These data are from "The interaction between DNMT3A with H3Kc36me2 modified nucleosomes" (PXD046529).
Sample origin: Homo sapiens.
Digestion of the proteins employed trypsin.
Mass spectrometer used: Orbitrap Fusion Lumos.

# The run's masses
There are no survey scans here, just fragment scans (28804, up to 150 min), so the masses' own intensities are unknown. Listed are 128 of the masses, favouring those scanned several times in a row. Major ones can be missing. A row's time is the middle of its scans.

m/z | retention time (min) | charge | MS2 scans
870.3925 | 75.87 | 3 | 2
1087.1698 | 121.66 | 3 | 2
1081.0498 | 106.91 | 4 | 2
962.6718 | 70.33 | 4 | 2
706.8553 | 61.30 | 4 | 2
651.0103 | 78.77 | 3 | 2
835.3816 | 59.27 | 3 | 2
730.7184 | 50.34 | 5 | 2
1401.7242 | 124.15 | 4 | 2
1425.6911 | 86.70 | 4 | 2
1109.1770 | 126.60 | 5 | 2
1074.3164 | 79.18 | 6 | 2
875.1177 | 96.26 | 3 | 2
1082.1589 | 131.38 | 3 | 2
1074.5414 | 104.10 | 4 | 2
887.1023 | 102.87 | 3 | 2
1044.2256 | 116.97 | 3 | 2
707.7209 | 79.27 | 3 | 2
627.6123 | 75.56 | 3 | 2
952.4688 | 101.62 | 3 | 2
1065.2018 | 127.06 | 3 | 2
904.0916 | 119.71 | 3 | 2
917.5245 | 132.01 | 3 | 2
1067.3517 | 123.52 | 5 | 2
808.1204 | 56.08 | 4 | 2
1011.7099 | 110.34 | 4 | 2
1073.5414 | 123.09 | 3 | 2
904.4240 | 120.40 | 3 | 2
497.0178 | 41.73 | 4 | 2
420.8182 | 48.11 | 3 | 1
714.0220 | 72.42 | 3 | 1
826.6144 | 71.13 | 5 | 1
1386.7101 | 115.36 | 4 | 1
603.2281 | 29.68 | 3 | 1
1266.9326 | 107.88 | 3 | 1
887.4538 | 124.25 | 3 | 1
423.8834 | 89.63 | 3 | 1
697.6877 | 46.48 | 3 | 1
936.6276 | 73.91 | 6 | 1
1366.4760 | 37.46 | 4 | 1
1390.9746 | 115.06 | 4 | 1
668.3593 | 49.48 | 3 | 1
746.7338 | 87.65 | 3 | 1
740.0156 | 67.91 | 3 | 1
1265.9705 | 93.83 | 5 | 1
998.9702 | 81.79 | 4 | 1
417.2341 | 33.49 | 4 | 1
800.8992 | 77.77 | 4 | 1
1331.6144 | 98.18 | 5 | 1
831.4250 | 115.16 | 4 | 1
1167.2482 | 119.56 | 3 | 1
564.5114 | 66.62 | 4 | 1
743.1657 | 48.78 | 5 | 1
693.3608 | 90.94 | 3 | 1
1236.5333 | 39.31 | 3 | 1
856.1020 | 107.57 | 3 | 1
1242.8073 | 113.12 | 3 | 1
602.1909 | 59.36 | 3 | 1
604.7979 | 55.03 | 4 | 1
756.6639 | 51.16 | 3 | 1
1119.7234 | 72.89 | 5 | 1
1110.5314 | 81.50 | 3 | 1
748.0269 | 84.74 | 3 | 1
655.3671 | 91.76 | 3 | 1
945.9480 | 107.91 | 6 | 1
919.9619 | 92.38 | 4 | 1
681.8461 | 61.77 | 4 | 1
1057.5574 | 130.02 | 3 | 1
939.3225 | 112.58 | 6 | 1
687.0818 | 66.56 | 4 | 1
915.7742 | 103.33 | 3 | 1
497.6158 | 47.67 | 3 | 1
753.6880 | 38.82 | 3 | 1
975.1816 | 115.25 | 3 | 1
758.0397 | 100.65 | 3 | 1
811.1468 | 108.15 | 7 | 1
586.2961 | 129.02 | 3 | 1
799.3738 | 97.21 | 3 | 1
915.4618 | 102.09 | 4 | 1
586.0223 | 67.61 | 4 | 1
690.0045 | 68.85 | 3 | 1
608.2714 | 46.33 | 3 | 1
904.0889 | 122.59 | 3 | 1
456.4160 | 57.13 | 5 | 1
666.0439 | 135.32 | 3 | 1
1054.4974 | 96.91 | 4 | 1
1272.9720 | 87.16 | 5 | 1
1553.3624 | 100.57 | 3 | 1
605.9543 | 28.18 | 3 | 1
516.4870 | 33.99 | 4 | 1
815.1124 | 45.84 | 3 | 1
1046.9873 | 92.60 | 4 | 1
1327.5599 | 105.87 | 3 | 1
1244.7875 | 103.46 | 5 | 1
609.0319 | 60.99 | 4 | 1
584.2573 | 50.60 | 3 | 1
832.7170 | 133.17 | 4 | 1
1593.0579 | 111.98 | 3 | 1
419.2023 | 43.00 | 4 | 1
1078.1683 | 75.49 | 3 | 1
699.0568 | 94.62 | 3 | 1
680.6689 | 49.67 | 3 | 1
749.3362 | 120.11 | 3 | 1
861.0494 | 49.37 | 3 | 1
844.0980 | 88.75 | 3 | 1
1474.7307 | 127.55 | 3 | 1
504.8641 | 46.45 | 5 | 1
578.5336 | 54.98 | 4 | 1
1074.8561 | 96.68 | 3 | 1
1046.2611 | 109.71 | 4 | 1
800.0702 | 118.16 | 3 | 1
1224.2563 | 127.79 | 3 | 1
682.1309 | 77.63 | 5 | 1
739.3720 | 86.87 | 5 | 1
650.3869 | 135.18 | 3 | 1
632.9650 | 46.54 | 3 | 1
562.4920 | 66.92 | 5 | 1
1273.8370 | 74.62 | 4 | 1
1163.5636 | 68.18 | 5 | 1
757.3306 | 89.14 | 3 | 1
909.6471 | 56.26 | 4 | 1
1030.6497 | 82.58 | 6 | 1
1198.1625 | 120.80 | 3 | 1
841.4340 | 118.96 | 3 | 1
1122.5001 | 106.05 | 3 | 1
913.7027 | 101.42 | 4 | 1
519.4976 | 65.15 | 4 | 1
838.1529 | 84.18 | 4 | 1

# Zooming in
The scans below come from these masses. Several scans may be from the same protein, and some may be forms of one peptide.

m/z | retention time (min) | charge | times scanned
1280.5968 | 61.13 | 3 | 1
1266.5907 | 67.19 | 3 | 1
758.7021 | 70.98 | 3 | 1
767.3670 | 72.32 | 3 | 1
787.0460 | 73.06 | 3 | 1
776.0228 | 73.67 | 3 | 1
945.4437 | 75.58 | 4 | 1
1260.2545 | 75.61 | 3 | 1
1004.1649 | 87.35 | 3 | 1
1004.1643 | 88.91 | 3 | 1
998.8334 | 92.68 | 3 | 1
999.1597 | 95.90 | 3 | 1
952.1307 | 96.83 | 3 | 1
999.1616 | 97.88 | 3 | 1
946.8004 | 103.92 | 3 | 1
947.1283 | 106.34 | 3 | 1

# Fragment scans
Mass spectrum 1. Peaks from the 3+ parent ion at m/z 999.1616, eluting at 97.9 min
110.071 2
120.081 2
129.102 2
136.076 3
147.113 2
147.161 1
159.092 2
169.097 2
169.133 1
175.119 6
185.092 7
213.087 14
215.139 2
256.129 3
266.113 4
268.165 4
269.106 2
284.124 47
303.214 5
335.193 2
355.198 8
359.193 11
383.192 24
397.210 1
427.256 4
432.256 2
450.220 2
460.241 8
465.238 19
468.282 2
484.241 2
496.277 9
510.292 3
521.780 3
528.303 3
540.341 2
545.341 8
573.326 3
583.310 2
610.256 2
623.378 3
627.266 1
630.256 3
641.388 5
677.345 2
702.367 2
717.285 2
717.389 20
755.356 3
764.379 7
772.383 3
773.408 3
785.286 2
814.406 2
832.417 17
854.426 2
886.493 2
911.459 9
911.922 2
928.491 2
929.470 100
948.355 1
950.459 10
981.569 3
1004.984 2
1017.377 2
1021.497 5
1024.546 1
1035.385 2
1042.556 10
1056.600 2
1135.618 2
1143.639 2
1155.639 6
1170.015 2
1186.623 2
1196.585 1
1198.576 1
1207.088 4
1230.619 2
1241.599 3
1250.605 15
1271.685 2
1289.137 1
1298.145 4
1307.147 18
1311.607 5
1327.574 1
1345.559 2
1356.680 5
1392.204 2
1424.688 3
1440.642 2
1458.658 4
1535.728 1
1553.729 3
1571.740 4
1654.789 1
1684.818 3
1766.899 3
Peptide: DPAVISKSPSMAQDSGASELLPN[Ammonia-loss]GDLEKR - fair, 65%; alternatively anything else - speculative, 35%
Source protein: DNA (cytosine-5)-methyltransferase 3A (DNMT3A, Q9Y6K1), if the peptide is right
Peaks accounted for: 169.097 -> int(PA) | 175.119 -> y1 | 185.092 -> a2 | 213.087 -> b2 | 256.129 -> a3 | 266.113 -> b3-18 | 268.165 -> int(PAV) | 284.124 -> b3 | 303.214 -> y2 | 355.198 -> a4 | 383.192 -> b4 | 432.256 -> y3 | 468.282 -> a5 | 496.277 -> b5 | 545.341 -> y4 | 583.310 -> b6 | 630.256 -> int(PSMAQD) | 717.389 -> y6 | 814.406 -> y7 | 911.459 -> y8 | 1024.546 -> y9 | 1198.576 -> y23-17^2+ | 1207.088 -> y23^2+ | 1241.599 -> y24-18^2+ | 1250.605 -> y24^2+ | 1298.145 -> y25-18^2+ | 1307.147 -> y25^2+ | 1356.680 -> y26^2+ | 1392.204 -> y27^2+ | 1553.729 -> b16-18 | 1571.740 -> b16

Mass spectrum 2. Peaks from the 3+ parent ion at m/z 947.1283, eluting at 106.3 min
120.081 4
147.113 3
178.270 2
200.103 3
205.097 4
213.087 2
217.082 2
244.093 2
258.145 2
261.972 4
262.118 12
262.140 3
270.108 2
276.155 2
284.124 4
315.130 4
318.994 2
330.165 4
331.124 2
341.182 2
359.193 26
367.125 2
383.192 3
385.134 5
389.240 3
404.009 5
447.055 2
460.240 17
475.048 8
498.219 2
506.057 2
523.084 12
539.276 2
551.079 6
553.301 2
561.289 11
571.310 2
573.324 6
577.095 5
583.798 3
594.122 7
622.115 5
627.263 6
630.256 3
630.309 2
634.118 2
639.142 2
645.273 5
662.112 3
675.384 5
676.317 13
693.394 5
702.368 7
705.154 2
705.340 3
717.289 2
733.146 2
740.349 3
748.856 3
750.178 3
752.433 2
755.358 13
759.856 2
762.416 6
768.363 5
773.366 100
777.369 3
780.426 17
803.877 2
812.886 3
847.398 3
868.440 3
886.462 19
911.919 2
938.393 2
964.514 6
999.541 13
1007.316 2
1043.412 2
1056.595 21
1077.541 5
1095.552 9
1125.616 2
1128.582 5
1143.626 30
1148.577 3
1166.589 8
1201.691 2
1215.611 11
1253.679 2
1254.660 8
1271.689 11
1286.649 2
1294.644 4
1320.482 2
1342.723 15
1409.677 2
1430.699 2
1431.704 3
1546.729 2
Peptide: DPAVISKSPSMAQDSGASELLPN[Ammonia-loss]GDLEK - tentative, 40%; alternatively anything else - tentative, 60%
Source protein: DNA (cytosine-5)-methyltransferase 3A (DNMT3A, Q9Y6K1), if the peptide is right
Peaks accounted for: 147.113 -> y1 | 213.087 -> b2 | 258.145 -> y2-18 | 276.155 -> y2 | 284.124 -> b3 | 383.192 -> b4 | 389.240 -> y3 | 561.289 -> y5 | 583.798 -> b12-18^2+ | 693.394 -> b7-18 | 705.340 -> b14-18^2+ | 748.856 -> b15-18^2+ | 755.358 -> y7 | 777.369 -> b16-18^2+ | 780.426 -> b8-18 | 812.886 -> b17-18^2+ | 868.440 -> y8 | 964.514 -> b10-18 | 1095.552 -> b11-18 | 1166.589 -> b12-18 | 1294.644 -> b13-18 | 1409.677 -> b14-18

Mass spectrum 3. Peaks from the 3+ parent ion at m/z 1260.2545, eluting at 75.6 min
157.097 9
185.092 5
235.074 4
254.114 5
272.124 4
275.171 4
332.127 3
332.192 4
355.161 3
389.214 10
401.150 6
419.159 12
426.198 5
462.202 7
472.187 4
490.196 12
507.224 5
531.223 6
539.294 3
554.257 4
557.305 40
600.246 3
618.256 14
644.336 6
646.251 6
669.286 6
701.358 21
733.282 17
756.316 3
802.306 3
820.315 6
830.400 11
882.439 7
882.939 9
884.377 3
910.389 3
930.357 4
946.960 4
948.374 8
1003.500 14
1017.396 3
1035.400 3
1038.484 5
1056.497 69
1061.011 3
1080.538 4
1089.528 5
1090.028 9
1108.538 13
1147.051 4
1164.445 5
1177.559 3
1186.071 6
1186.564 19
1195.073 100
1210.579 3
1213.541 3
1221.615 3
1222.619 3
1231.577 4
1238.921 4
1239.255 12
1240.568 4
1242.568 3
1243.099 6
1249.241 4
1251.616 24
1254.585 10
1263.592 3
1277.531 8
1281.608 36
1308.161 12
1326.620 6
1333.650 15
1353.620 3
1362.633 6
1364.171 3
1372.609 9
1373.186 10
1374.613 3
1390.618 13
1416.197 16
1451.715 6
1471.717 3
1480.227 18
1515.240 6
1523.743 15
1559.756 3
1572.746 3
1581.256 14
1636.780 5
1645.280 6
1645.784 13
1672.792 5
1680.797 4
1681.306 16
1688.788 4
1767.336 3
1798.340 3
Peptide: SPSM[Oxidation]AQDSGASELLPNGDLEKRSE[Dehydrated]PQPEEGSPAGGQK - tentative, 50%; alternatively SPSM[Oxidation]AQDSGASELLPNGDLEKRS[Dehydrated]EPQPEEGSPAGGQK - speculative, 35%; alternatively anything else - speculative, 15%
Same sequence; the site is what is uncertain.
Source protein: DNA (cytosine-5)-methyltransferase 3A (DNMT3A, Q9Y6K1)
Peaks accounted for (best match): 157.097 -> a2 | 185.092 -> b2 | 235.074 -> int(SM[Oxidation]) | 254.114 -> b3-18 | 272.124 -> b3 | 275.171 -> y2 | 332.127 -> int(PSM[Oxidation]) | 332.192 -> y3 | 355.161 -> b4-64 | 389.214 -> y4 | 401.150 -> b4-18 | 419.159 -> b4 | 426.198 -> b5-64 | 462.202 -> a5 | 472.187 -> b5-18 | 490.196 -> b5 | 531.223 -> int(PSM[Oxidation]AQ) | 554.257 -> b6-64 | 557.305 -> y6 | 600.246 -> b6-18 | 618.256 -> b6 | 644.336 -> y7 | 646.251 -> int(PSM[Oxidation]AQD) | 669.286 -> b7-64 | 701.358 -> y8 | 733.282 -> b7 | 756.316 -> b8-64 | 802.306 -> b8-18 | 820.315 -> b8 | 830.400 -> y9 | 882.439 -> y17^2+ | 882.939 -> y17^2+ 13C | 884.377 -> b10-64 | 930.357 -> b10-18 | 946.960 -> y18^2+ | 948.374 -> b10 | 1003.500 -> y19^2+ | 1017.396 -> b11-18 | 1035.400 -> b11 | 1038.484 -> y11-18 | 1056.497 -> y11 | 1061.011 -> y20^2+ | 1089.528 -> y21^2+ | 1090.028 -> y21^2+ 13C | 1164.445 -> b12 | 1186.071 -> y23-18^2+ | 1186.564 -> y23-17^2+ | 1195.073 -> y23^2+ | 1213.541 -> b13-64 | 1238.921 -> precursor-64^3+ | 1239.255 -> precursor-64^3+ 13C | 1240.568 -> b24-18^2+ | 1243.099 -> y24-17^2+ | 1251.616 -> y24^2+ | 1254.585 -> precursor-17^3+ | 1263.592 -> y13-18 | 1277.531 -> b13 | 1281.608 -> y13 | 1308.161 -> y25^2+ | 1326.620 -> b14-64 | 1353.620 -> b26-17^2+ | 1364.171 -> y26-17^2+ | 1372.609 -> b14-18 | 1390.618 -> b14 | 1416.197 -> y27^2+ | 1451.715 -> y28^2+ | 1471.717 -> y29-17^2+ | 1480.227 -> y29^2+ | 1515.240 -> y30-17^2+ | 1523.743 -> y30^2+ | 1572.746 -> y31-17^2+ | 1581.256 -> y31^2+ | 1636.780 -> y32-17^2+ | 1645.280 -> y32^2+ | 1645.784 -> y32^2+ 13C | 1680.797 -> y33^2+

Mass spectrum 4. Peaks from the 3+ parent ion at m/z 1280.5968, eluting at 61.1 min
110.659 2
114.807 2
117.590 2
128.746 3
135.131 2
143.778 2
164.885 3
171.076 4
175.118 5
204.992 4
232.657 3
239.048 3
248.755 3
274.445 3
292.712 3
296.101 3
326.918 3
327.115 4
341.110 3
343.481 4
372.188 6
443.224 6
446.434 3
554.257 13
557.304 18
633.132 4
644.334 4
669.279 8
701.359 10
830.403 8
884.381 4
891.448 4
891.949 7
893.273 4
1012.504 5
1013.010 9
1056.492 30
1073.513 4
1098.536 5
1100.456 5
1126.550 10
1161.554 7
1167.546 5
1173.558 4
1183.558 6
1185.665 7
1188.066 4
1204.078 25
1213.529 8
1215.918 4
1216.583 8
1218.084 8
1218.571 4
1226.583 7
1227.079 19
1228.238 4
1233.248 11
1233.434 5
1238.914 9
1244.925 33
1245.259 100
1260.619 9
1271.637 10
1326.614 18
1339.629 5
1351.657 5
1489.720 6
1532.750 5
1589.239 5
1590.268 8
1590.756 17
Peptide: [Acetyl]-SPSM[Oxidation]AQDSGASELLPNGDLEKRSEPQPEEGSPAGGQK isolated at M+1 - good, 90%
Source protein: DNA (cytosine-5)-methyltransferase 3A (DNMT3A, Q9Y6K1)
Peaks accounted for: 372.188 -> y4-17 | 443.224 -> y5-17 | 557.304 -> y6 | 644.334 -> y7 | 701.359 -> y8 | 830.403 -> y9 | 891.448 -> y17^2+ | 891.949 -> y17^2+ 13C | 1012.504 -> y19^2+ | 1013.010 -> y19^2+ 13C | 1056.492 -> y11 | 1098.536 -> y21^2+ | 1167.546 -> y12-17 | 1204.078 -> y23^2+ | 1260.619 -> y24^2+ | 1532.750 -> y30^2+ | 1589.239 -> b30-18^2+ | 1590.268 -> y31^2+

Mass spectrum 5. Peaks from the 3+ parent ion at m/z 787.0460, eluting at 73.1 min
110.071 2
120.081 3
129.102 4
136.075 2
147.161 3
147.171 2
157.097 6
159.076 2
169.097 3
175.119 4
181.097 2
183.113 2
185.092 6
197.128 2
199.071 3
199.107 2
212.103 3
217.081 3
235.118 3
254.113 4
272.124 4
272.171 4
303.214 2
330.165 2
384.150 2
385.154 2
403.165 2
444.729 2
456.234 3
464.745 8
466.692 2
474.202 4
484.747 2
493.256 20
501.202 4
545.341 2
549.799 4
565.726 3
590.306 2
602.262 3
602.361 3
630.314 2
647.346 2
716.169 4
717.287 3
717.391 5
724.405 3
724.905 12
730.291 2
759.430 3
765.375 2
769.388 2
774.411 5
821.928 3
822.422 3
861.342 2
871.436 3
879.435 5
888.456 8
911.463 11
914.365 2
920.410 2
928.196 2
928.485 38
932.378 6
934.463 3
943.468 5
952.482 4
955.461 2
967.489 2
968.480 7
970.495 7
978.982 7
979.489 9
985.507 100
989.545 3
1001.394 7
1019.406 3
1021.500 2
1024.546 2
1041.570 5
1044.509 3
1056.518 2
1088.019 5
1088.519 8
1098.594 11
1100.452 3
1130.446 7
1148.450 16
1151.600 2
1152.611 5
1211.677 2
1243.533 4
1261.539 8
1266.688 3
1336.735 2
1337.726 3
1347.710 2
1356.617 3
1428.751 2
Peptide: SPSMAQDSGASELLPNGD[Carbamidomethyl]LEKR - speculative, 35%; alternatively SPSMAQDSGASELLPNGDLE[Carbamidomethyl]KR - speculative, 30%; alternatively SPSMAQDSGASELLPNGDLEK[Carbamidomethyl]R - speculative, 5%; alternatively anything else - speculative, 30%
Same sequence; the site is what is uncertain.
Source protein: DNA (cytosine-5)-methyltransferase 3A (DNMT3A, Q9Y6K1), if the peptide is right
Peaks accounted for (best match): 157.097 -> a2 | 159.076 -> int(AS) | 175.119 -> y1 | 185.092 -> b2 | 199.071 -> int(SE-18) | 212.103 -> int(PN) | 217.081 -> int(SE) | 254.113 -> b3-18 | 272.124 -> b3 | 303.214 -> y2 | 330.165 -> int(SEL) | 385.154 -> b4-18 | 403.165 -> b4 | 444.729 -> y7^2+ | 474.202 -> b5 | 484.747 -> y8-17^2+ | 493.256 -> y8^2+ | 545.341 -> y4 | 549.799 -> y9^2+ | 602.262 -> b6 | 717.287 -> b7 | 717.391 -> y5 | 774.411 -> y6 | 821.928 -> y15^2+ | 822.422 -> y15^2+ 13C | 861.342 -> b9 | 871.436 -> y7-17 | 879.435 -> y16^2+ | 888.456 -> y7 | 914.365 -> b10-18 | 932.378 -> b10 | 934.463 -> y17-18^2+ | 943.468 -> y17^2+ | 967.489 -> y8-18 | 968.480 -> y8-17 | 978.982 -> y18^2+ | 979.489 -> y18^2+ 13C | 985.507 -> y8 | 1001.394 -> b11-18 | 1019.406 -> b11 | 1044.509 -> y19^2+ | 1088.019 -> y20^2+ | 1088.519 -> y20^2+ 13C | 1098.594 -> y9 | 1130.446 -> b12-18 | 1148.450 -> b12 | 1211.677 -> y10 | 1243.533 -> b13-18 | 1261.539 -> b13 | 1356.617 -> b14-18

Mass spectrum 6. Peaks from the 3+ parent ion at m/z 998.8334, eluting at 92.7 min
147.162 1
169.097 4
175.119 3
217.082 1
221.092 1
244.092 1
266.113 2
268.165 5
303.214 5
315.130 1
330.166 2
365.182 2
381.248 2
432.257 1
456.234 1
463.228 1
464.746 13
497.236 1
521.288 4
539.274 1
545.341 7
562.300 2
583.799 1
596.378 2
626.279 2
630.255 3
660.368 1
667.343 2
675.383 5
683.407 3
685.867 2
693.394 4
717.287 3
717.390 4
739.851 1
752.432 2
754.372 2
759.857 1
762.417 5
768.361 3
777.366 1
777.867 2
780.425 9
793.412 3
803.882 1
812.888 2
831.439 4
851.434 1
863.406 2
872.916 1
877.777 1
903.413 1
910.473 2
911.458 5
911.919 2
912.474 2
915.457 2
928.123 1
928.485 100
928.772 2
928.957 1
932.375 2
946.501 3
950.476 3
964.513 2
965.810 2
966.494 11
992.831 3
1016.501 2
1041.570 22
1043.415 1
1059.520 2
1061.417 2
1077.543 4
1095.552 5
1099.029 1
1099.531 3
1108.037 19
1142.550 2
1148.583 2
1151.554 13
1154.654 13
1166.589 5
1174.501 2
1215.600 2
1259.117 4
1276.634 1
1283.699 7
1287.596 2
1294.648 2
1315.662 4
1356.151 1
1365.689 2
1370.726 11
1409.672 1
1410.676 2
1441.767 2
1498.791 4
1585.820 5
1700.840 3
Peptide: D[Dehydrated]PAVISKSPSMAQDSGASELLPNGDLEKR - good, 85%; alternatively anything else - speculative, 15%
Source protein: DNA (cytosine-5)-methyltransferase 3A (DNMT3A, Q9Y6K1)
Peaks accounted for: 169.097 -> int(PA) | 175.119 -> y1 | 217.082 -> int(SE) | 244.092 -> int(QD) | 266.113 -> b3 | 268.165 -> int(PAV) | 303.214 -> y2 | 315.130 -> int(AQD) | 330.166 -> int(SEL) | 365.182 -> b4 | 381.248 -> int(PAVI) | 432.257 -> y3 | 456.234 -> y8-17^2+ | 464.746 -> y8^2+ | 497.236 -> int(PNGDL) | 521.288 -> y9^2+ | 539.274 -> b11-18^2+ | 545.341 -> y4 | 583.799 -> b12^2+ | 596.378 -> int(PAVISK) | 626.279 -> int(PNGDLE) | 630.255 -> int(PSMAQD) | 660.368 -> y5 | 675.383 -> b7-18 | 685.867 -> y12^2+ | 693.394 -> b7 | 717.390 -> y6 | 739.851 -> b15-18^2+ | 752.432 -> a8 | 762.417 -> b8-18 | 768.361 -> b16-18^2+ | 777.366 -> b16^2+ | 777.867 -> b16^2+ 13C | 780.425 -> b8 | 793.412 -> y15^2+ | 803.882 -> b17-18^2+ | 812.888 -> b17^2+ | 831.439 -> y7 | 910.473 -> y8-18 | 911.458 -> y8-17 | 911.919 -> b19-18^2+ | 928.485 -> y8 | 946.501 -> b10-18 | 950.476 -> y18^2+ | 964.513 -> b10 | 966.494 -> y28^3+ | 992.831 -> precursor-18^3+ | 1041.570 -> y9 | 1059.520 -> y20^2+ | 1077.543 -> b11-18 | 1095.552 -> b11 | 1099.029 -> y21-18^2+ | 1099.531 -> y21-17^2+ | 1108.037 -> y21^2+ | 1142.550 -> y22-18^2+ | 1148.583 -> b12-18 | 1151.554 -> y22^2+ | 1154.654 -> y10 | 1166.589 -> b12 | 1215.600 -> y23^2+ | 1259.117 -> y24^2+ | 1276.634 -> b13-18 | 1283.699 -> y11 | 1294.648 -> b13 | 1315.662 -> y25^2+ | 1370.726 -> y12 | 1409.672 -> b14 | 1410.676 -> b14 13C | 1441.767 -> y13 | 1498.791 -> y14 | 1585.820 -> y15 | 1700.840 -> y16

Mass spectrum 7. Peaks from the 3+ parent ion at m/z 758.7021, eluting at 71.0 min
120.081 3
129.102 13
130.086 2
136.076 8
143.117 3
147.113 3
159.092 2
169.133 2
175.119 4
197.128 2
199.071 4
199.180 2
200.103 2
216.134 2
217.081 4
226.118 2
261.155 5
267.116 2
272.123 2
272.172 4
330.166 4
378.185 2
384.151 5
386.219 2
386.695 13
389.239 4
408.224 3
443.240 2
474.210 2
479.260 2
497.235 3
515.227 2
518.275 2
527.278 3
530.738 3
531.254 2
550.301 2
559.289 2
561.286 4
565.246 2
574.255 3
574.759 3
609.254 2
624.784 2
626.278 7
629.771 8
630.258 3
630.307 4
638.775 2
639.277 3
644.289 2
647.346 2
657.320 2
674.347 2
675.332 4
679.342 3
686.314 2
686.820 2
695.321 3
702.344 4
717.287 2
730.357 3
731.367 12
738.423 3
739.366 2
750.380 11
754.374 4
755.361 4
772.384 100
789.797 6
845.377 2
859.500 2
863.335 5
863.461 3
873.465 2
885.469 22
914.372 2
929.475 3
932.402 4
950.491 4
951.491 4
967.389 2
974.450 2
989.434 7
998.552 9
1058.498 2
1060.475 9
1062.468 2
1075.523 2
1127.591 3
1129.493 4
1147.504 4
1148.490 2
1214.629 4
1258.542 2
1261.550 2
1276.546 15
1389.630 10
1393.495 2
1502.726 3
Peptide: KSPSMAQDSGASELLPNGDLEK - firm, 99%
Source protein: DNA (cytosine-5)-methyltransferase 3A (DNMT3A, Q9Y6K1)
Peaks accounted for: 129.102 -> y1-18 | 130.086 -> y1-17 | 147.113 -> y1 | 199.071 -> int(SE-18) | 200.103 -> int(AQ) | 216.134 -> b2 | 217.081 -> int(SE) | 272.123 -> int(SPS) | 330.166 -> int(SEL) | 378.185 -> y7-17^2+ | 384.151 -> int(PNGD) | 386.695 -> y7^2+ | 389.239 -> y3 | 443.240 -> y8^2+ | 497.235 -> int(PNGDL) | 515.227 -> int(PSMAQ) | 530.738 -> b11^2+ | 531.254 -> b5 | 561.286 -> y5 | 565.246 -> b12-18^2+ | 574.255 -> b12^2+ | 574.759 -> b12^2+ 13C | 626.278 -> int(PNGDLE) | 629.771 -> b13-18^2+ | 630.258 -> b13-17^2+ | 638.775 -> b13^2+ | 639.277 -> b13^2+ 13C | 657.320 -> y6-18 | 675.332 -> y6 | 686.314 -> b14-18^2+ | 686.820 -> b14-18^2+ 13C | 695.321 -> b14^2+ | 730.357 -> b7 | 754.374 -> y7-18 | 755.361 -> y7-17 | 772.384 -> y7 | 845.377 -> b8 | 885.469 -> y8 | 932.402 -> b9 | 989.434 -> b10 | 998.552 -> y9 | 1060.475 -> b11 | 1127.591 -> y10 | 1129.493 -> b12-18 | 1147.504 -> b12 | 1214.629 -> y11 | 1258.542 -> b13-18 | 1276.546 -> b13 | 1389.630 -> b14 | 1502.726 -> b15

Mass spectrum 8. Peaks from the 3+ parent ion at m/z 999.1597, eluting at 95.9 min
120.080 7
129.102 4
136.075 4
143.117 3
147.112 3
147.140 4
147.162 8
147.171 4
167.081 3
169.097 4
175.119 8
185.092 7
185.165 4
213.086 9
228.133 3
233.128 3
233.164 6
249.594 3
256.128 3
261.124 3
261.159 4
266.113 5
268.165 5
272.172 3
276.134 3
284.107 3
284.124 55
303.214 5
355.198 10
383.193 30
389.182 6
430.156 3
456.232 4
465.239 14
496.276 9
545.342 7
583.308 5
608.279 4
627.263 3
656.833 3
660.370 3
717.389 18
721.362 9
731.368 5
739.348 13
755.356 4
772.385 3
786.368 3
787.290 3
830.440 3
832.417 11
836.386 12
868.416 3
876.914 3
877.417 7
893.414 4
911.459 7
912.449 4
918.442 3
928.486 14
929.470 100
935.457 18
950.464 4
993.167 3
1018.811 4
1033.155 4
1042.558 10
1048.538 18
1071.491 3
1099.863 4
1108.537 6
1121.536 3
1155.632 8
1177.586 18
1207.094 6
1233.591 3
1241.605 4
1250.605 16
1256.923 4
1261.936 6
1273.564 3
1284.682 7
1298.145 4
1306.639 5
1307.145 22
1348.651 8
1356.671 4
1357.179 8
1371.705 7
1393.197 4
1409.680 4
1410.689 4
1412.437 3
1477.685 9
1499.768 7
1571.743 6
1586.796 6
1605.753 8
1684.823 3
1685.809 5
Peptide: unassigned

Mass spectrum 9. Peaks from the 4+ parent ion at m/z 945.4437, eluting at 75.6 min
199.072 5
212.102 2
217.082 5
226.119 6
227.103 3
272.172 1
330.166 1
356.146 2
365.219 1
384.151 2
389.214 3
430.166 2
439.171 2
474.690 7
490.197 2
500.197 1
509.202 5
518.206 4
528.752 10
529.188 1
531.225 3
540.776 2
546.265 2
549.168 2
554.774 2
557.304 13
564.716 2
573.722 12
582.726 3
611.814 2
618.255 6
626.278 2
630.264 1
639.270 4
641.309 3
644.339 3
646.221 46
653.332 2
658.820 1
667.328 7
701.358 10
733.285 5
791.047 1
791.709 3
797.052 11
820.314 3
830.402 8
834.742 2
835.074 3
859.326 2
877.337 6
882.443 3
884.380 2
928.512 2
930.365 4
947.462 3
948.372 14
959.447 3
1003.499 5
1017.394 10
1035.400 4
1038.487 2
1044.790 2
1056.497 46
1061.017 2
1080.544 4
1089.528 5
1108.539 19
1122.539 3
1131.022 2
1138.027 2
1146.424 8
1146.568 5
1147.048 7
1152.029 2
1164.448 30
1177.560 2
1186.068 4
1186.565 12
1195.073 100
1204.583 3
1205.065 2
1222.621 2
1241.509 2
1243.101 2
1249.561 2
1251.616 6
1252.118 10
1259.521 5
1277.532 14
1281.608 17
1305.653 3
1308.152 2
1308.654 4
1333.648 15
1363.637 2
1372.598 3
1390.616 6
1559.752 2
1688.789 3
Peptide: SPSM[Oxidation]AQDSGASELLPNGDLEKRSE[Dehydrated]PQPEEGSPAGGQK - speculative, 35%; alternatively SPSM[Oxidation]AQDSGASELLPNGDLEKRS[Dehydrated]EPQPEEGSPAGGQK - speculative, 25%; alternatively PSSM[Oxidation]AQDSGASELLPNGDLEKRS[Dehydrated]EPQPEEGSPAGGQK - speculative, 10%; alternatively SPSM[Oxidation]AQDSGASELLPNGDLE[Dehydrated]KRSEPQPEEGSPAGGQK - speculative, 5%; alternatively anything else - speculative, 25%
Source protein: DNA (cytosine-5)-methyltransferase 3A (DNMT3A, Q9Y6K1), if the peptide is right
Peaks accounted for (best match): 199.072 -> int(SE[Dehydrated]) | 212.102 -> int(PN) | 217.082 -> int(SE) | 226.119 -> int(PQ) | 227.103 -> int(PE) | 330.166 -> int(SEL) | 356.146 -> int(PEE) | 384.151 -> int(PNGD) | 389.214 -> y4 | 490.197 -> b5 | 500.197 -> int(PEEGS) | 528.752 -> y11^2+ | 531.225 -> int(PSM[Oxidation]AQ) | 557.304 -> y6 | 618.255 -> b6 | 626.278 -> int(PNGDLE) | 641.309 -> y13^2+ | 644.339 -> y7 | 701.358 -> y8 | 733.285 -> b7 | 797.052 -> y23^3+ | 820.314 -> b8 | 830.402 -> y9 | 834.742 -> y24^3+ | 835.074 -> y24^3+ 13C | 859.326 -> b9-18 | 877.337 -> b9 | 882.443 -> y17^2+ | 884.380 -> b10-64 | 930.365 -> b10-18 | 948.372 -> b10 | 959.447 -> y10 | 1003.499 -> y19^2+ | 1017.394 -> b11-18 | 1035.400 -> b11 | 1038.487 -> y11-18 | 1056.497 -> y11 | 1061.017 -> y20^2+ | 1089.528 -> y21^2+ | 1138.027 -> y22-17^2+ | 1164.448 -> b12 | 1186.068 -> y23-18^2+ | 1186.565 -> y23-17^2+ | 1195.073 -> y23^2+ | 1243.101 -> y24-17^2+ | 1251.616 -> y24^2+ | 1252.118 -> y24^2+ 13C | 1259.521 -> b13-18 | 1277.532 -> b13 | 1281.608 -> y13 | 1308.152 -> y25^2+ | 1308.654 -> y25^2+ 13C | 1372.598 -> b14-18 | 1390.616 -> b14

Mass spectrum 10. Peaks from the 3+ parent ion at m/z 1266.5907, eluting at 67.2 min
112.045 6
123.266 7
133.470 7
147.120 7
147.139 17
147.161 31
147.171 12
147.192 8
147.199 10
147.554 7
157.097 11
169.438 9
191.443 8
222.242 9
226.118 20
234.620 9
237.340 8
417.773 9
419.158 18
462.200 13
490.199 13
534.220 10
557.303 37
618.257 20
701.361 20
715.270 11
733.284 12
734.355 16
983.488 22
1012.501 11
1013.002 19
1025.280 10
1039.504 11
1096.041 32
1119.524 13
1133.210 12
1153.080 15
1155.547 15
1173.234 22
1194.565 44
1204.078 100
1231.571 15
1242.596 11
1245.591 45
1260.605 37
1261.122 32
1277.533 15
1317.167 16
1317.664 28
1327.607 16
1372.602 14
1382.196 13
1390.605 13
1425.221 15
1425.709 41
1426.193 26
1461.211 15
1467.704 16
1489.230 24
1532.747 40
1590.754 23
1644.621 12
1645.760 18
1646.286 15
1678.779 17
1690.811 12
Peptide: SPSM[Oxidation]AQDSGASELLPNGDLEKRSEPQPEEGSPAGGQK isolated at M+1 - good, 85%; alternatively anything else - speculative, 15%
Source protein: DNA (cytosine-5)-methyltransferase 3A (DNMT3A, Q9Y6K1)
Peaks accounted for: 157.097 -> a2 | 226.118 -> int(PAG) | 419.158 -> b4 | 462.200 -> a5 | 490.199 -> b5 | 557.303 -> y6 | 618.257 -> b6 | 701.361 -> y8 | 715.270 -> b7-18 | 733.284 -> b7 | 1012.501 -> y19^2+ | 1013.002 -> y19^2+ 13C | 1155.547 -> y22^2+ | 1204.078 -> y23^2+ | 1260.605 -> y24^2+ | 1277.533 -> b13 | 1317.167 -> y25^2+ | 1317.664 -> y25^2+ 13C | 1372.602 -> b14-18 | 1390.605 -> b14 | 1425.221 -> y27^2+ | 1489.230 -> y29^2+ | 1532.747 -> y30^2+ | 1645.760 -> y32-17^2+

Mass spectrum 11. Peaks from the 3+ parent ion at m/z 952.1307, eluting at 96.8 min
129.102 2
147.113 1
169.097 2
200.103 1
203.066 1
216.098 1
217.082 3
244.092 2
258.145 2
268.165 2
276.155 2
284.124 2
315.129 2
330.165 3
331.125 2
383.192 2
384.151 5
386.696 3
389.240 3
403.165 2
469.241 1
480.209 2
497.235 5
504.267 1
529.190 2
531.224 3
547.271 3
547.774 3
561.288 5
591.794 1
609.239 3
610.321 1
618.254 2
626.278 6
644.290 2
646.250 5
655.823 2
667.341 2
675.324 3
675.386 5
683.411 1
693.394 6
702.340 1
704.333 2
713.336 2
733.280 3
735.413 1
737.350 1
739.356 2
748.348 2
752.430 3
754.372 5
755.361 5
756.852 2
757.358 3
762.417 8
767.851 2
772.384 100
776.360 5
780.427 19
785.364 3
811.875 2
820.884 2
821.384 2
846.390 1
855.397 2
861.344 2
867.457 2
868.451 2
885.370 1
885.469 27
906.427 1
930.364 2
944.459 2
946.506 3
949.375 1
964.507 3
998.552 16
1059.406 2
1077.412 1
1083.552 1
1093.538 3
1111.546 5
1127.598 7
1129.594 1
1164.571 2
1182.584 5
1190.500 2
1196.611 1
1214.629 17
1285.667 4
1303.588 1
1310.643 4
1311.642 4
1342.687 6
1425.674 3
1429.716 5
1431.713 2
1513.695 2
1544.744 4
Against scan 6, this peptide measures about 140.11 Da lighter. Recurring here: scan 6's b7, b8 and b10.
Peptide: DPAVIS[Dehydrated]KSPSM[Oxidation]AQDSGASELLPNGDLEK - fair, 75%; alternatively DPAVISKS[Dehydrated]PSM[Oxidation]AQDSGASELLPNGDLEK - speculative, 10%; alternatively anything else - speculative, 15%
Same sequence; the site is what is uncertain.
Source protein: DNA (cytosine-5)-methyltransferase 3A (DNMT3A, Q9Y6K1)
Peaks accounted for (best match): 129.102 -> y1-18 | 147.113 -> y1 | 169.097 -> int(PA) | 200.103 -> int(AQ) | 203.066 -> int(DS) | 216.098 -> int(SGA) | 217.082 -> int(SE) | 244.092 -> int(QD) | 258.145 -> y2-18 | 268.165 -> int(PAV) | 276.155 -> y2 | 284.124 -> b3 | 315.129 -> int(AQD) | 330.165 -> int(SEL) | 331.125 -> int(QDS) | 383.192 -> b4 | 384.151 -> int(PNGD) | 386.696 -> y7^2+ | 389.240 -> y3 | 403.165 -> int(PSM[Oxidation]A) | 497.235 -> int(PNGDL) | 504.267 -> y4 | 531.224 -> int(PSM[Oxidation]AQ) | 547.271 -> b11-18^2+ | 547.774 -> b11-18^2+ 13C | 561.288 -> y5 | 591.794 -> b12^2+ | 626.278 -> int(PNGDLE) | 646.250 -> int(PSM[Oxidation]AQD) | 655.823 -> b13^2+ | 675.386 -> b7-18 | 693.394 -> b7 | 704.333 -> b14-18^2+ | 713.336 -> b14^2+ | 748.348 -> b15-17^2+ | 752.430 -> a8 | 754.372 -> y7-18 | 755.361 -> y7-17 | 756.852 -> b15^2+ | 757.358 -> b15^2+ 13C | 762.417 -> b8-18 | 772.384 -> y7 | 776.360 -> b16-18^2+ | 780.427 -> b8 | 785.364 -> b16^2+ | 811.875 -> b17-18^2+ | 820.884 -> b17^2+ | 821.384 -> b17^2+ 13C | 855.397 -> b18-18^2+ | 867.457 -> y8-18 | 885.469 -> y8 | 946.506 -> b10-18 | 964.507 -> b10 | 998.552 -> y9 | 1083.552 -> a11 | 1093.538 -> b11-18 | 1111.546 -> b11 | 1127.598 -> y10 | 1164.571 -> b12-18 | 1182.584 -> b12 | 1196.611 -> y11-18 | 1214.629 -> y11 | 1285.667 -> y12 | 1310.643 -> b13 | 1311.642 -> b13 13C | 1342.687 -> y13 | 1425.674 -> b14 | 1429.716 -> y14 | 1544.744 -> y15

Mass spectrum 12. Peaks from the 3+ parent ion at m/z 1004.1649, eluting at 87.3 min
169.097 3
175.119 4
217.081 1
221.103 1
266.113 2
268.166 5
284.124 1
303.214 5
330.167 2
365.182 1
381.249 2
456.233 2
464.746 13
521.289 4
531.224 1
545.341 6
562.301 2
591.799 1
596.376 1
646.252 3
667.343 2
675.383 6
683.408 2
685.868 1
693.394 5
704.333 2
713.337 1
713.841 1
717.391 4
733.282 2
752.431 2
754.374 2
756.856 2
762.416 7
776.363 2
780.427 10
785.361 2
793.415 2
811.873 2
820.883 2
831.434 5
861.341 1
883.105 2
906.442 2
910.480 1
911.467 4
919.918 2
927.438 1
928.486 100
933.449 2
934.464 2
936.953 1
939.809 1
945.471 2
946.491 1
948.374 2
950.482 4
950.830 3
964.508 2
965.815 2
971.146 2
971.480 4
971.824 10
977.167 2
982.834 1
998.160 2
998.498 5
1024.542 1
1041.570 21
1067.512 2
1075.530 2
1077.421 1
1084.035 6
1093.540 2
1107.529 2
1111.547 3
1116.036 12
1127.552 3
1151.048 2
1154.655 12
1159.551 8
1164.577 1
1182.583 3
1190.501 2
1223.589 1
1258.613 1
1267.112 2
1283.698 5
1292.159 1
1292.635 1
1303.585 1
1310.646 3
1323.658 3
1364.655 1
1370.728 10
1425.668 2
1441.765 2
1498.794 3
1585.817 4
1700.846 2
Compared with scan 6, the neutral mass is about 15.99 Da heavier. Recurring here: scan 6's y12, y12^2+, y13, y14, y15, y15^2+, y16 and y18^2+. Moved by the same mass, divided by the ion's charge: that scan's b11 to 1111.547, b12 to 1182.583, b12^2+ to 591.799, b13 to 1310.646, b14 to 1425.668.
Peptide: D[Dehydrated]PAVISKSPSM[Oxidation]AQDSGASELLPNGDLEKR - fair, 75%; alternatively anything else - speculative, 25%
Source protein: DNA (cytosine-5)-methyltransferase 3A (DNMT3A, Q9Y6K1), if the peptide is right
Peaks accounted for: 169.097 -> int(PA) | 175.119 -> y1 | 217.081 -> int(SE) | 266.113 -> b3 | 268.166 -> int(PAV) | 303.214 -> y2 | 330.167 -> int(SEL) | 365.182 -> b4 | 381.249 -> int(PAVI) | 456.233 -> y8-17^2+ | 464.746 -> y8^2+ | 521.289 -> y9^2+ | 531.224 -> int(PSM[Oxidation]AQ) | 545.341 -> y4 | 591.799 -> b12^2+ | 596.376 -> int(PAVISK) | 646.252 -> int(PSM[Oxidation]AQD) | 675.383 -> b7-18 | 685.868 -> y12^2+ | 693.394 -> b7 | 704.333 -> b14-18^2+ | 713.337 -> b14^2+ | 713.841 -> b14^2+ 13C | 717.391 -> y6 | 752.431 -> a8 | 756.856 -> b15^2+ | 762.416 -> b8-18 | 776.363 -> b16-18^2+ | 780.427 -> b8 | 785.361 -> b16^2+ | 793.415 -> y15^2+ | 811.873 -> b17-18^2+ | 820.883 -> b17^2+ | 831.434 -> y7 | 906.442 -> y17-17^2+ | 910.480 -> y8-18 | 911.467 -> y8-17 | 919.918 -> b19-18^2+ | 928.486 -> y8 | 946.491 -> b10-18 | 950.482 -> y18^2+ | 964.508 -> b10 | 971.824 -> y28^3+ | 982.834 -> precursor-64^3+ | 998.160 -> precursor-18^3+ | 998.498 -> precursor-17^3+ | 1024.542 -> y9-17 | 1041.570 -> y9 | 1067.512 -> y20^2+ | 1084.035 -> y21-64^2+ | 1093.540 -> b11-18 | 1107.529 -> y21-17^2+ | 1111.547 -> b11 | 1116.036 -> y21^2+ | 1127.552 -> y22-64^2+ | 1151.048 -> y22-17^2+ | 1154.655 -> y10 | 1159.551 -> y22^2+ | 1164.577 -> b12-18 | 1182.583 -> b12 | 1223.589 -> y23^2+ | 1258.613 -> y24-17^2+ | 1267.112 -> y24^2+ | 1283.698 -> y11 | 1292.635 -> b13-18 | 1310.646 -> b13 | 1323.658 -> y25^2+ | 1370.728 -> y12 | 1425.668 -> b14 | 1441.765 -> y13 | 1498.794 -> y14 | 1585.817 -> y15 | 1700.846 -> y16

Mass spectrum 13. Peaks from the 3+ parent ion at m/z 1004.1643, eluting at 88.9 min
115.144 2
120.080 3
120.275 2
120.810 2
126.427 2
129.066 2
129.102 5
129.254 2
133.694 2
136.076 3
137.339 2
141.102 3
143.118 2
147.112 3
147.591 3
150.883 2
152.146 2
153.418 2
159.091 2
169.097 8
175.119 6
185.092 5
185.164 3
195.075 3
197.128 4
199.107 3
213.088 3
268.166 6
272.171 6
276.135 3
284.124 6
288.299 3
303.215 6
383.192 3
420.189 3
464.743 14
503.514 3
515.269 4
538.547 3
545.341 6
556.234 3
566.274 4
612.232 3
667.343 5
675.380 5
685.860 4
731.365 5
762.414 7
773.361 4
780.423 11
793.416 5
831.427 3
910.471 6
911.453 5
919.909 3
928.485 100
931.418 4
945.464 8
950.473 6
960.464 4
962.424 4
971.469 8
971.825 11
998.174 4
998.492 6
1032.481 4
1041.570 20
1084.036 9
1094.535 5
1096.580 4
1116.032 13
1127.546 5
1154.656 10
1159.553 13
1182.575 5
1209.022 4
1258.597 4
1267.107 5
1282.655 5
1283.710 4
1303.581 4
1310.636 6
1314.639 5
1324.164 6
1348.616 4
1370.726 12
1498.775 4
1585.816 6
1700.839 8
Against scan 6, this peptide measures about 15.99 Da heavier. The peaks in common include that scan's y11, y12, y12^2+, y14, y15, y15^2+, y16 and y18^2+. Shifted by that mass, divided by the ion's charge: that scan's b12 to 1182.575, b13 to 1310.636, y21^2+ to 1116.032, y22^2+ to 1159.553.
Peptide: DPAVIS[Dehydrated]KSPSM[Oxidation]AQDSGASELLPNGDLEKR - fair, 70%; alternatively anything else - speculative, 30%
Source protein: DNA (cytosine-5)-methyltransferase 3A (DNMT3A, Q9Y6K1), if the peptide is right
Peaks accounted for: 129.066 -> int(GA) | 141.102 -> int(PA-28) | 169.097 -> int(PA) | 175.119 -> y1 | 185.092 -> a2 | 195.075 -> b2-18 | 213.088 -> b2 | 268.166 -> int(PAV) | 284.124 -> b3 | 303.215 -> y2 | 383.192 -> b4 | 464.743 -> y8^2+ | 545.341 -> y4 | 675.380 -> b7-18 | 685.860 -> y12^2+ | 762.414 -> b8-18 | 780.423 -> b8 | 793.416 -> y15^2+ | 831.427 -> y7 | 910.471 -> y8-18 | 911.453 -> y8-17 | 919.909 -> b19-18^2+ | 928.485 -> y8 | 950.473 -> y18^2+ | 998.174 -> precursor-18^3+ | 998.492 -> precursor-17^3+ | 1041.570 -> y9 | 1084.036 -> y21-64^2+ | 1094.535 -> b11-17 | 1116.032 -> y21^2+ | 1127.546 -> y22-64^2+ | 1154.656 -> y10 | 1159.553 -> y22^2+ | 1182.575 -> b12 | 1282.655 -> y25-64^2+ | 1283.710 -> y11 | 1310.636 -> b13 | 1314.639 -> y25^2+ | 1370.726 -> y12 | 1498.775 -> y14 | 1585.816 -> y15 | 1700.839 -> y16

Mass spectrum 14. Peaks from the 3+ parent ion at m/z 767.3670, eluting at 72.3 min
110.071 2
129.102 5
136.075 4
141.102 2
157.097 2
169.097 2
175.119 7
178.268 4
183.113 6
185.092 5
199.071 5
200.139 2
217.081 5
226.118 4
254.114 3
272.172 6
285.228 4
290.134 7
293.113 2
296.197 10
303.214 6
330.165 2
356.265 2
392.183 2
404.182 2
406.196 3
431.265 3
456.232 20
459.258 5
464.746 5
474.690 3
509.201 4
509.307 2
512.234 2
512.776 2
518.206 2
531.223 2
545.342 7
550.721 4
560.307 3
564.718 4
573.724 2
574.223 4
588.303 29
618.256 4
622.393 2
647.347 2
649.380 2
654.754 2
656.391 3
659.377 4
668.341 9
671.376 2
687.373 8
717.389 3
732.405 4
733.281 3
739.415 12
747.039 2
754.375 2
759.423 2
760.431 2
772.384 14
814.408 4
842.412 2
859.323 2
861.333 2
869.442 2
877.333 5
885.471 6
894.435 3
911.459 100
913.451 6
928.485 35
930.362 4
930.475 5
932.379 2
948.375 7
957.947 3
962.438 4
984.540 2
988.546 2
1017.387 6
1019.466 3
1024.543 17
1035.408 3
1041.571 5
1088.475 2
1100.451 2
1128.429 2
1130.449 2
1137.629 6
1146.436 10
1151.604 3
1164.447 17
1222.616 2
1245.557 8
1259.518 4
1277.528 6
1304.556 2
Peptide: none found

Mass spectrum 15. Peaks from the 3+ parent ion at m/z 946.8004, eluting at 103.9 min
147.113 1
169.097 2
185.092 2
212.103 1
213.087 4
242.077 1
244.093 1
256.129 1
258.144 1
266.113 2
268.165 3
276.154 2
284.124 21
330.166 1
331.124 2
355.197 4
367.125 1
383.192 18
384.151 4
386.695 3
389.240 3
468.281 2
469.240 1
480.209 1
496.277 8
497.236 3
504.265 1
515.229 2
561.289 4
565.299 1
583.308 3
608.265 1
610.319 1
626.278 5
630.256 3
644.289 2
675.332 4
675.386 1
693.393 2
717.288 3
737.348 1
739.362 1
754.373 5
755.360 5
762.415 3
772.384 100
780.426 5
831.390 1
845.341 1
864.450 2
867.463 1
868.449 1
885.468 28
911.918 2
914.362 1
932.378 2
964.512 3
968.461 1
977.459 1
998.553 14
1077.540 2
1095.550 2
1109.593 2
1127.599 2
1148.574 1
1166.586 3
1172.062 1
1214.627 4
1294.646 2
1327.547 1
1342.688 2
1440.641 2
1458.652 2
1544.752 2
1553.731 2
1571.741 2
Peptide: DPAVISKS[Dehydrated]PSMAQDSGASELLPNGDLEK - speculative, 30%; alternatively DPAVIS[Dehydrated]KSPSMAQDSGASELLPNGDLEK - speculative, 25%; alternatively anything else - tentative, 45%
Same sequence; the site is what is uncertain.
Source protein: DNA (cytosine-5)-methyltransferase 3A (DNMT3A, Q9Y6K1), if the peptide is right
Peaks accounted for (best match): 147.113 -> y1 | 169.097 -> int(PA) | 185.092 -> a2 | 212.103 -> int(PN) | 213.087 -> b2 | 244.093 -> int(QD) | 256.129 -> a3 | 258.144 -> y2-18 | 266.113 -> b3-18 | 268.165 -> int(PAV) | 276.154 -> y2 | 284.124 -> b3 | 330.166 -> int(SEL) | 331.124 -> int(QDS) | 355.197 -> a4 | 383.192 -> b4 | 384.151 -> int(PNGD) | 386.695 -> y7^2+ | 389.240 -> y3 | 468.281 -> a5 | 496.277 -> b5 | 497.236 -> int(PNGDL) | 504.265 -> y4 | 515.229 -> int(PSMAQ) | 561.289 -> y5 | 565.299 -> b6-18 | 583.308 -> b6 | 626.278 -> int(PNGDLE) | 630.256 -> int(PSMAQD) | 675.332 -> y6 | 693.393 -> b7-18 | 754.373 -> y7-18 | 755.360 -> y7-17 | 762.415 -> b8-18 | 772.384 -> y7 | 780.426 -> b8 | 867.463 -> y8-18 | 868.449 -> y8-17 | 885.468 -> y8 | 911.918 -> b19-18^2+ | 964.512 -> b10 | 968.461 -> b20-18^2+ | 977.459 -> b20^2+ | 998.553 -> y9 | 1077.540 -> b11-18 | 1095.550 -> b11 | 1109.593 -> y10-18 | 1127.599 -> y10 | 1148.574 -> b12-18 | 1166.586 -> b12 | 1172.062 -> y23^2+ | 1214.627 -> y11 | 1294.646 -> b13 | 1342.688 -> y13 | 1544.752 -> y15 | 1553.731 -> b16

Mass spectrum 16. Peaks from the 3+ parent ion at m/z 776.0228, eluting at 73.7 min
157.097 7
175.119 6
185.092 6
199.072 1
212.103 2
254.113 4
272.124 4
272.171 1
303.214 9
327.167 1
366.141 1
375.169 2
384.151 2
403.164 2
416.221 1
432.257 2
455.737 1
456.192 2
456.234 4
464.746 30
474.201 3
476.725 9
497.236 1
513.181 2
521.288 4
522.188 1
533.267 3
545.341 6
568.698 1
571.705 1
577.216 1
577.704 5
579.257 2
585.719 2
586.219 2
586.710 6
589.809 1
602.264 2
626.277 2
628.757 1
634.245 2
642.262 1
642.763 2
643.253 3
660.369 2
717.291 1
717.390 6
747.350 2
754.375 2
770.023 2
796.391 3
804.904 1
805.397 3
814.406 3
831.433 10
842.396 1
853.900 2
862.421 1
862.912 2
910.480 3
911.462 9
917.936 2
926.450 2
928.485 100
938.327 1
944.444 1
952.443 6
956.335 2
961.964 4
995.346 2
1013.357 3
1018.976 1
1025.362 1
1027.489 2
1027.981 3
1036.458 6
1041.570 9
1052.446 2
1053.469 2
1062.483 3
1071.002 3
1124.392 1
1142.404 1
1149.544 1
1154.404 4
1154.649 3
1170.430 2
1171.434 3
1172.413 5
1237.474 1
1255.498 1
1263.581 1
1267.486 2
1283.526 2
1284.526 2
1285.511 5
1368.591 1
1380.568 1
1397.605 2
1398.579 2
Peptide: no reliable match

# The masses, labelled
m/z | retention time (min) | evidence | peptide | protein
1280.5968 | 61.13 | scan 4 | [Acetyl]-SPSM[Oxidation]AQDSGASELLPNGDLEKRSEPQPEEGSPAGGQK isolated at M+1 | DNMT3A
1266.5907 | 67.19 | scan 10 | SPSM[Oxidation]AQDSGASELLPNGDLEKRSEPQPEEGSPAGGQK isolated at M+1 | DNMT3A
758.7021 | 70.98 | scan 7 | KSPSMAQDSGASELLPNGDLEK | DNMT3A
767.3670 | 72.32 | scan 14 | no label | -
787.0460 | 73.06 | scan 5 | SPSMAQDSGASELLPNGD[Carbamidomethyl]LEKR (only a guess) | DNMT3A, if the peptide is right
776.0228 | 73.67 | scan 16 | no label | -
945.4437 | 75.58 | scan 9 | SPSM[Oxidation]AQDSGASELLPNGDLEKRSE[Dehydrated]PQPEEGSPAGGQK (only a guess) | DNMT3A, if the peptide is right
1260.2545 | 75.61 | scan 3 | SPSM[Oxidation]AQDSGASELLPNGDLEKRSE[Dehydrated]PQPEEGSPAGGQK (site uncertain) | DNMT3A
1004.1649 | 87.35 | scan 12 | D[Dehydrated]PAVISKSPSM[Oxidation]AQDSGASELLPNGDLEKR (uncertain) | DNMT3A, if the peptide is right
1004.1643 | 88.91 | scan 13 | DPAVIS[Dehydrated]KSPSM[Oxidation]AQDSGASELLPNGDLEKR (uncertain) | DNMT3A, if the peptide is right
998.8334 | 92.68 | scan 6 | D[Dehydrated]PAVISKSPSMAQDSGASELLPNGDLEKR | DNMT3A
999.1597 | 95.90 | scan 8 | no label | -
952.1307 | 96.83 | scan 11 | DPAVIS[Dehydrated]KSPSM[Oxidation]AQDSGASELLPNGDLEK (site uncertain) | DNMT3A
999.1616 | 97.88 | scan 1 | DPAVISKSPSMAQDSGASELLPN[Ammonia-loss]GDLEKR (uncertain) | DNMT3A, if the peptide is right
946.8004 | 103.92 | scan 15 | DPAVISKS[Dehydrated]PSMAQDSGASELLPNGDLEK (only a guess) | DNMT3A, if the peptide is right
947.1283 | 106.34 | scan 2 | DPAVISKSPSMAQDSGASELLPN[Ammonia-loss]GDLEK (only a guess) | DNMT3A, if the peptide is right

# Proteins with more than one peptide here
- Scans 3, 4, 6, 7, 10 and 11: 4 peptides of DNA (cytosine-5)-methyltransferase 3A (DNMT3A, Q9Y6K1). These scans cover residues 68-111 of its 912 residues. Scans 1, 2, 5, 9, 12, 13 and 15 may belong here too.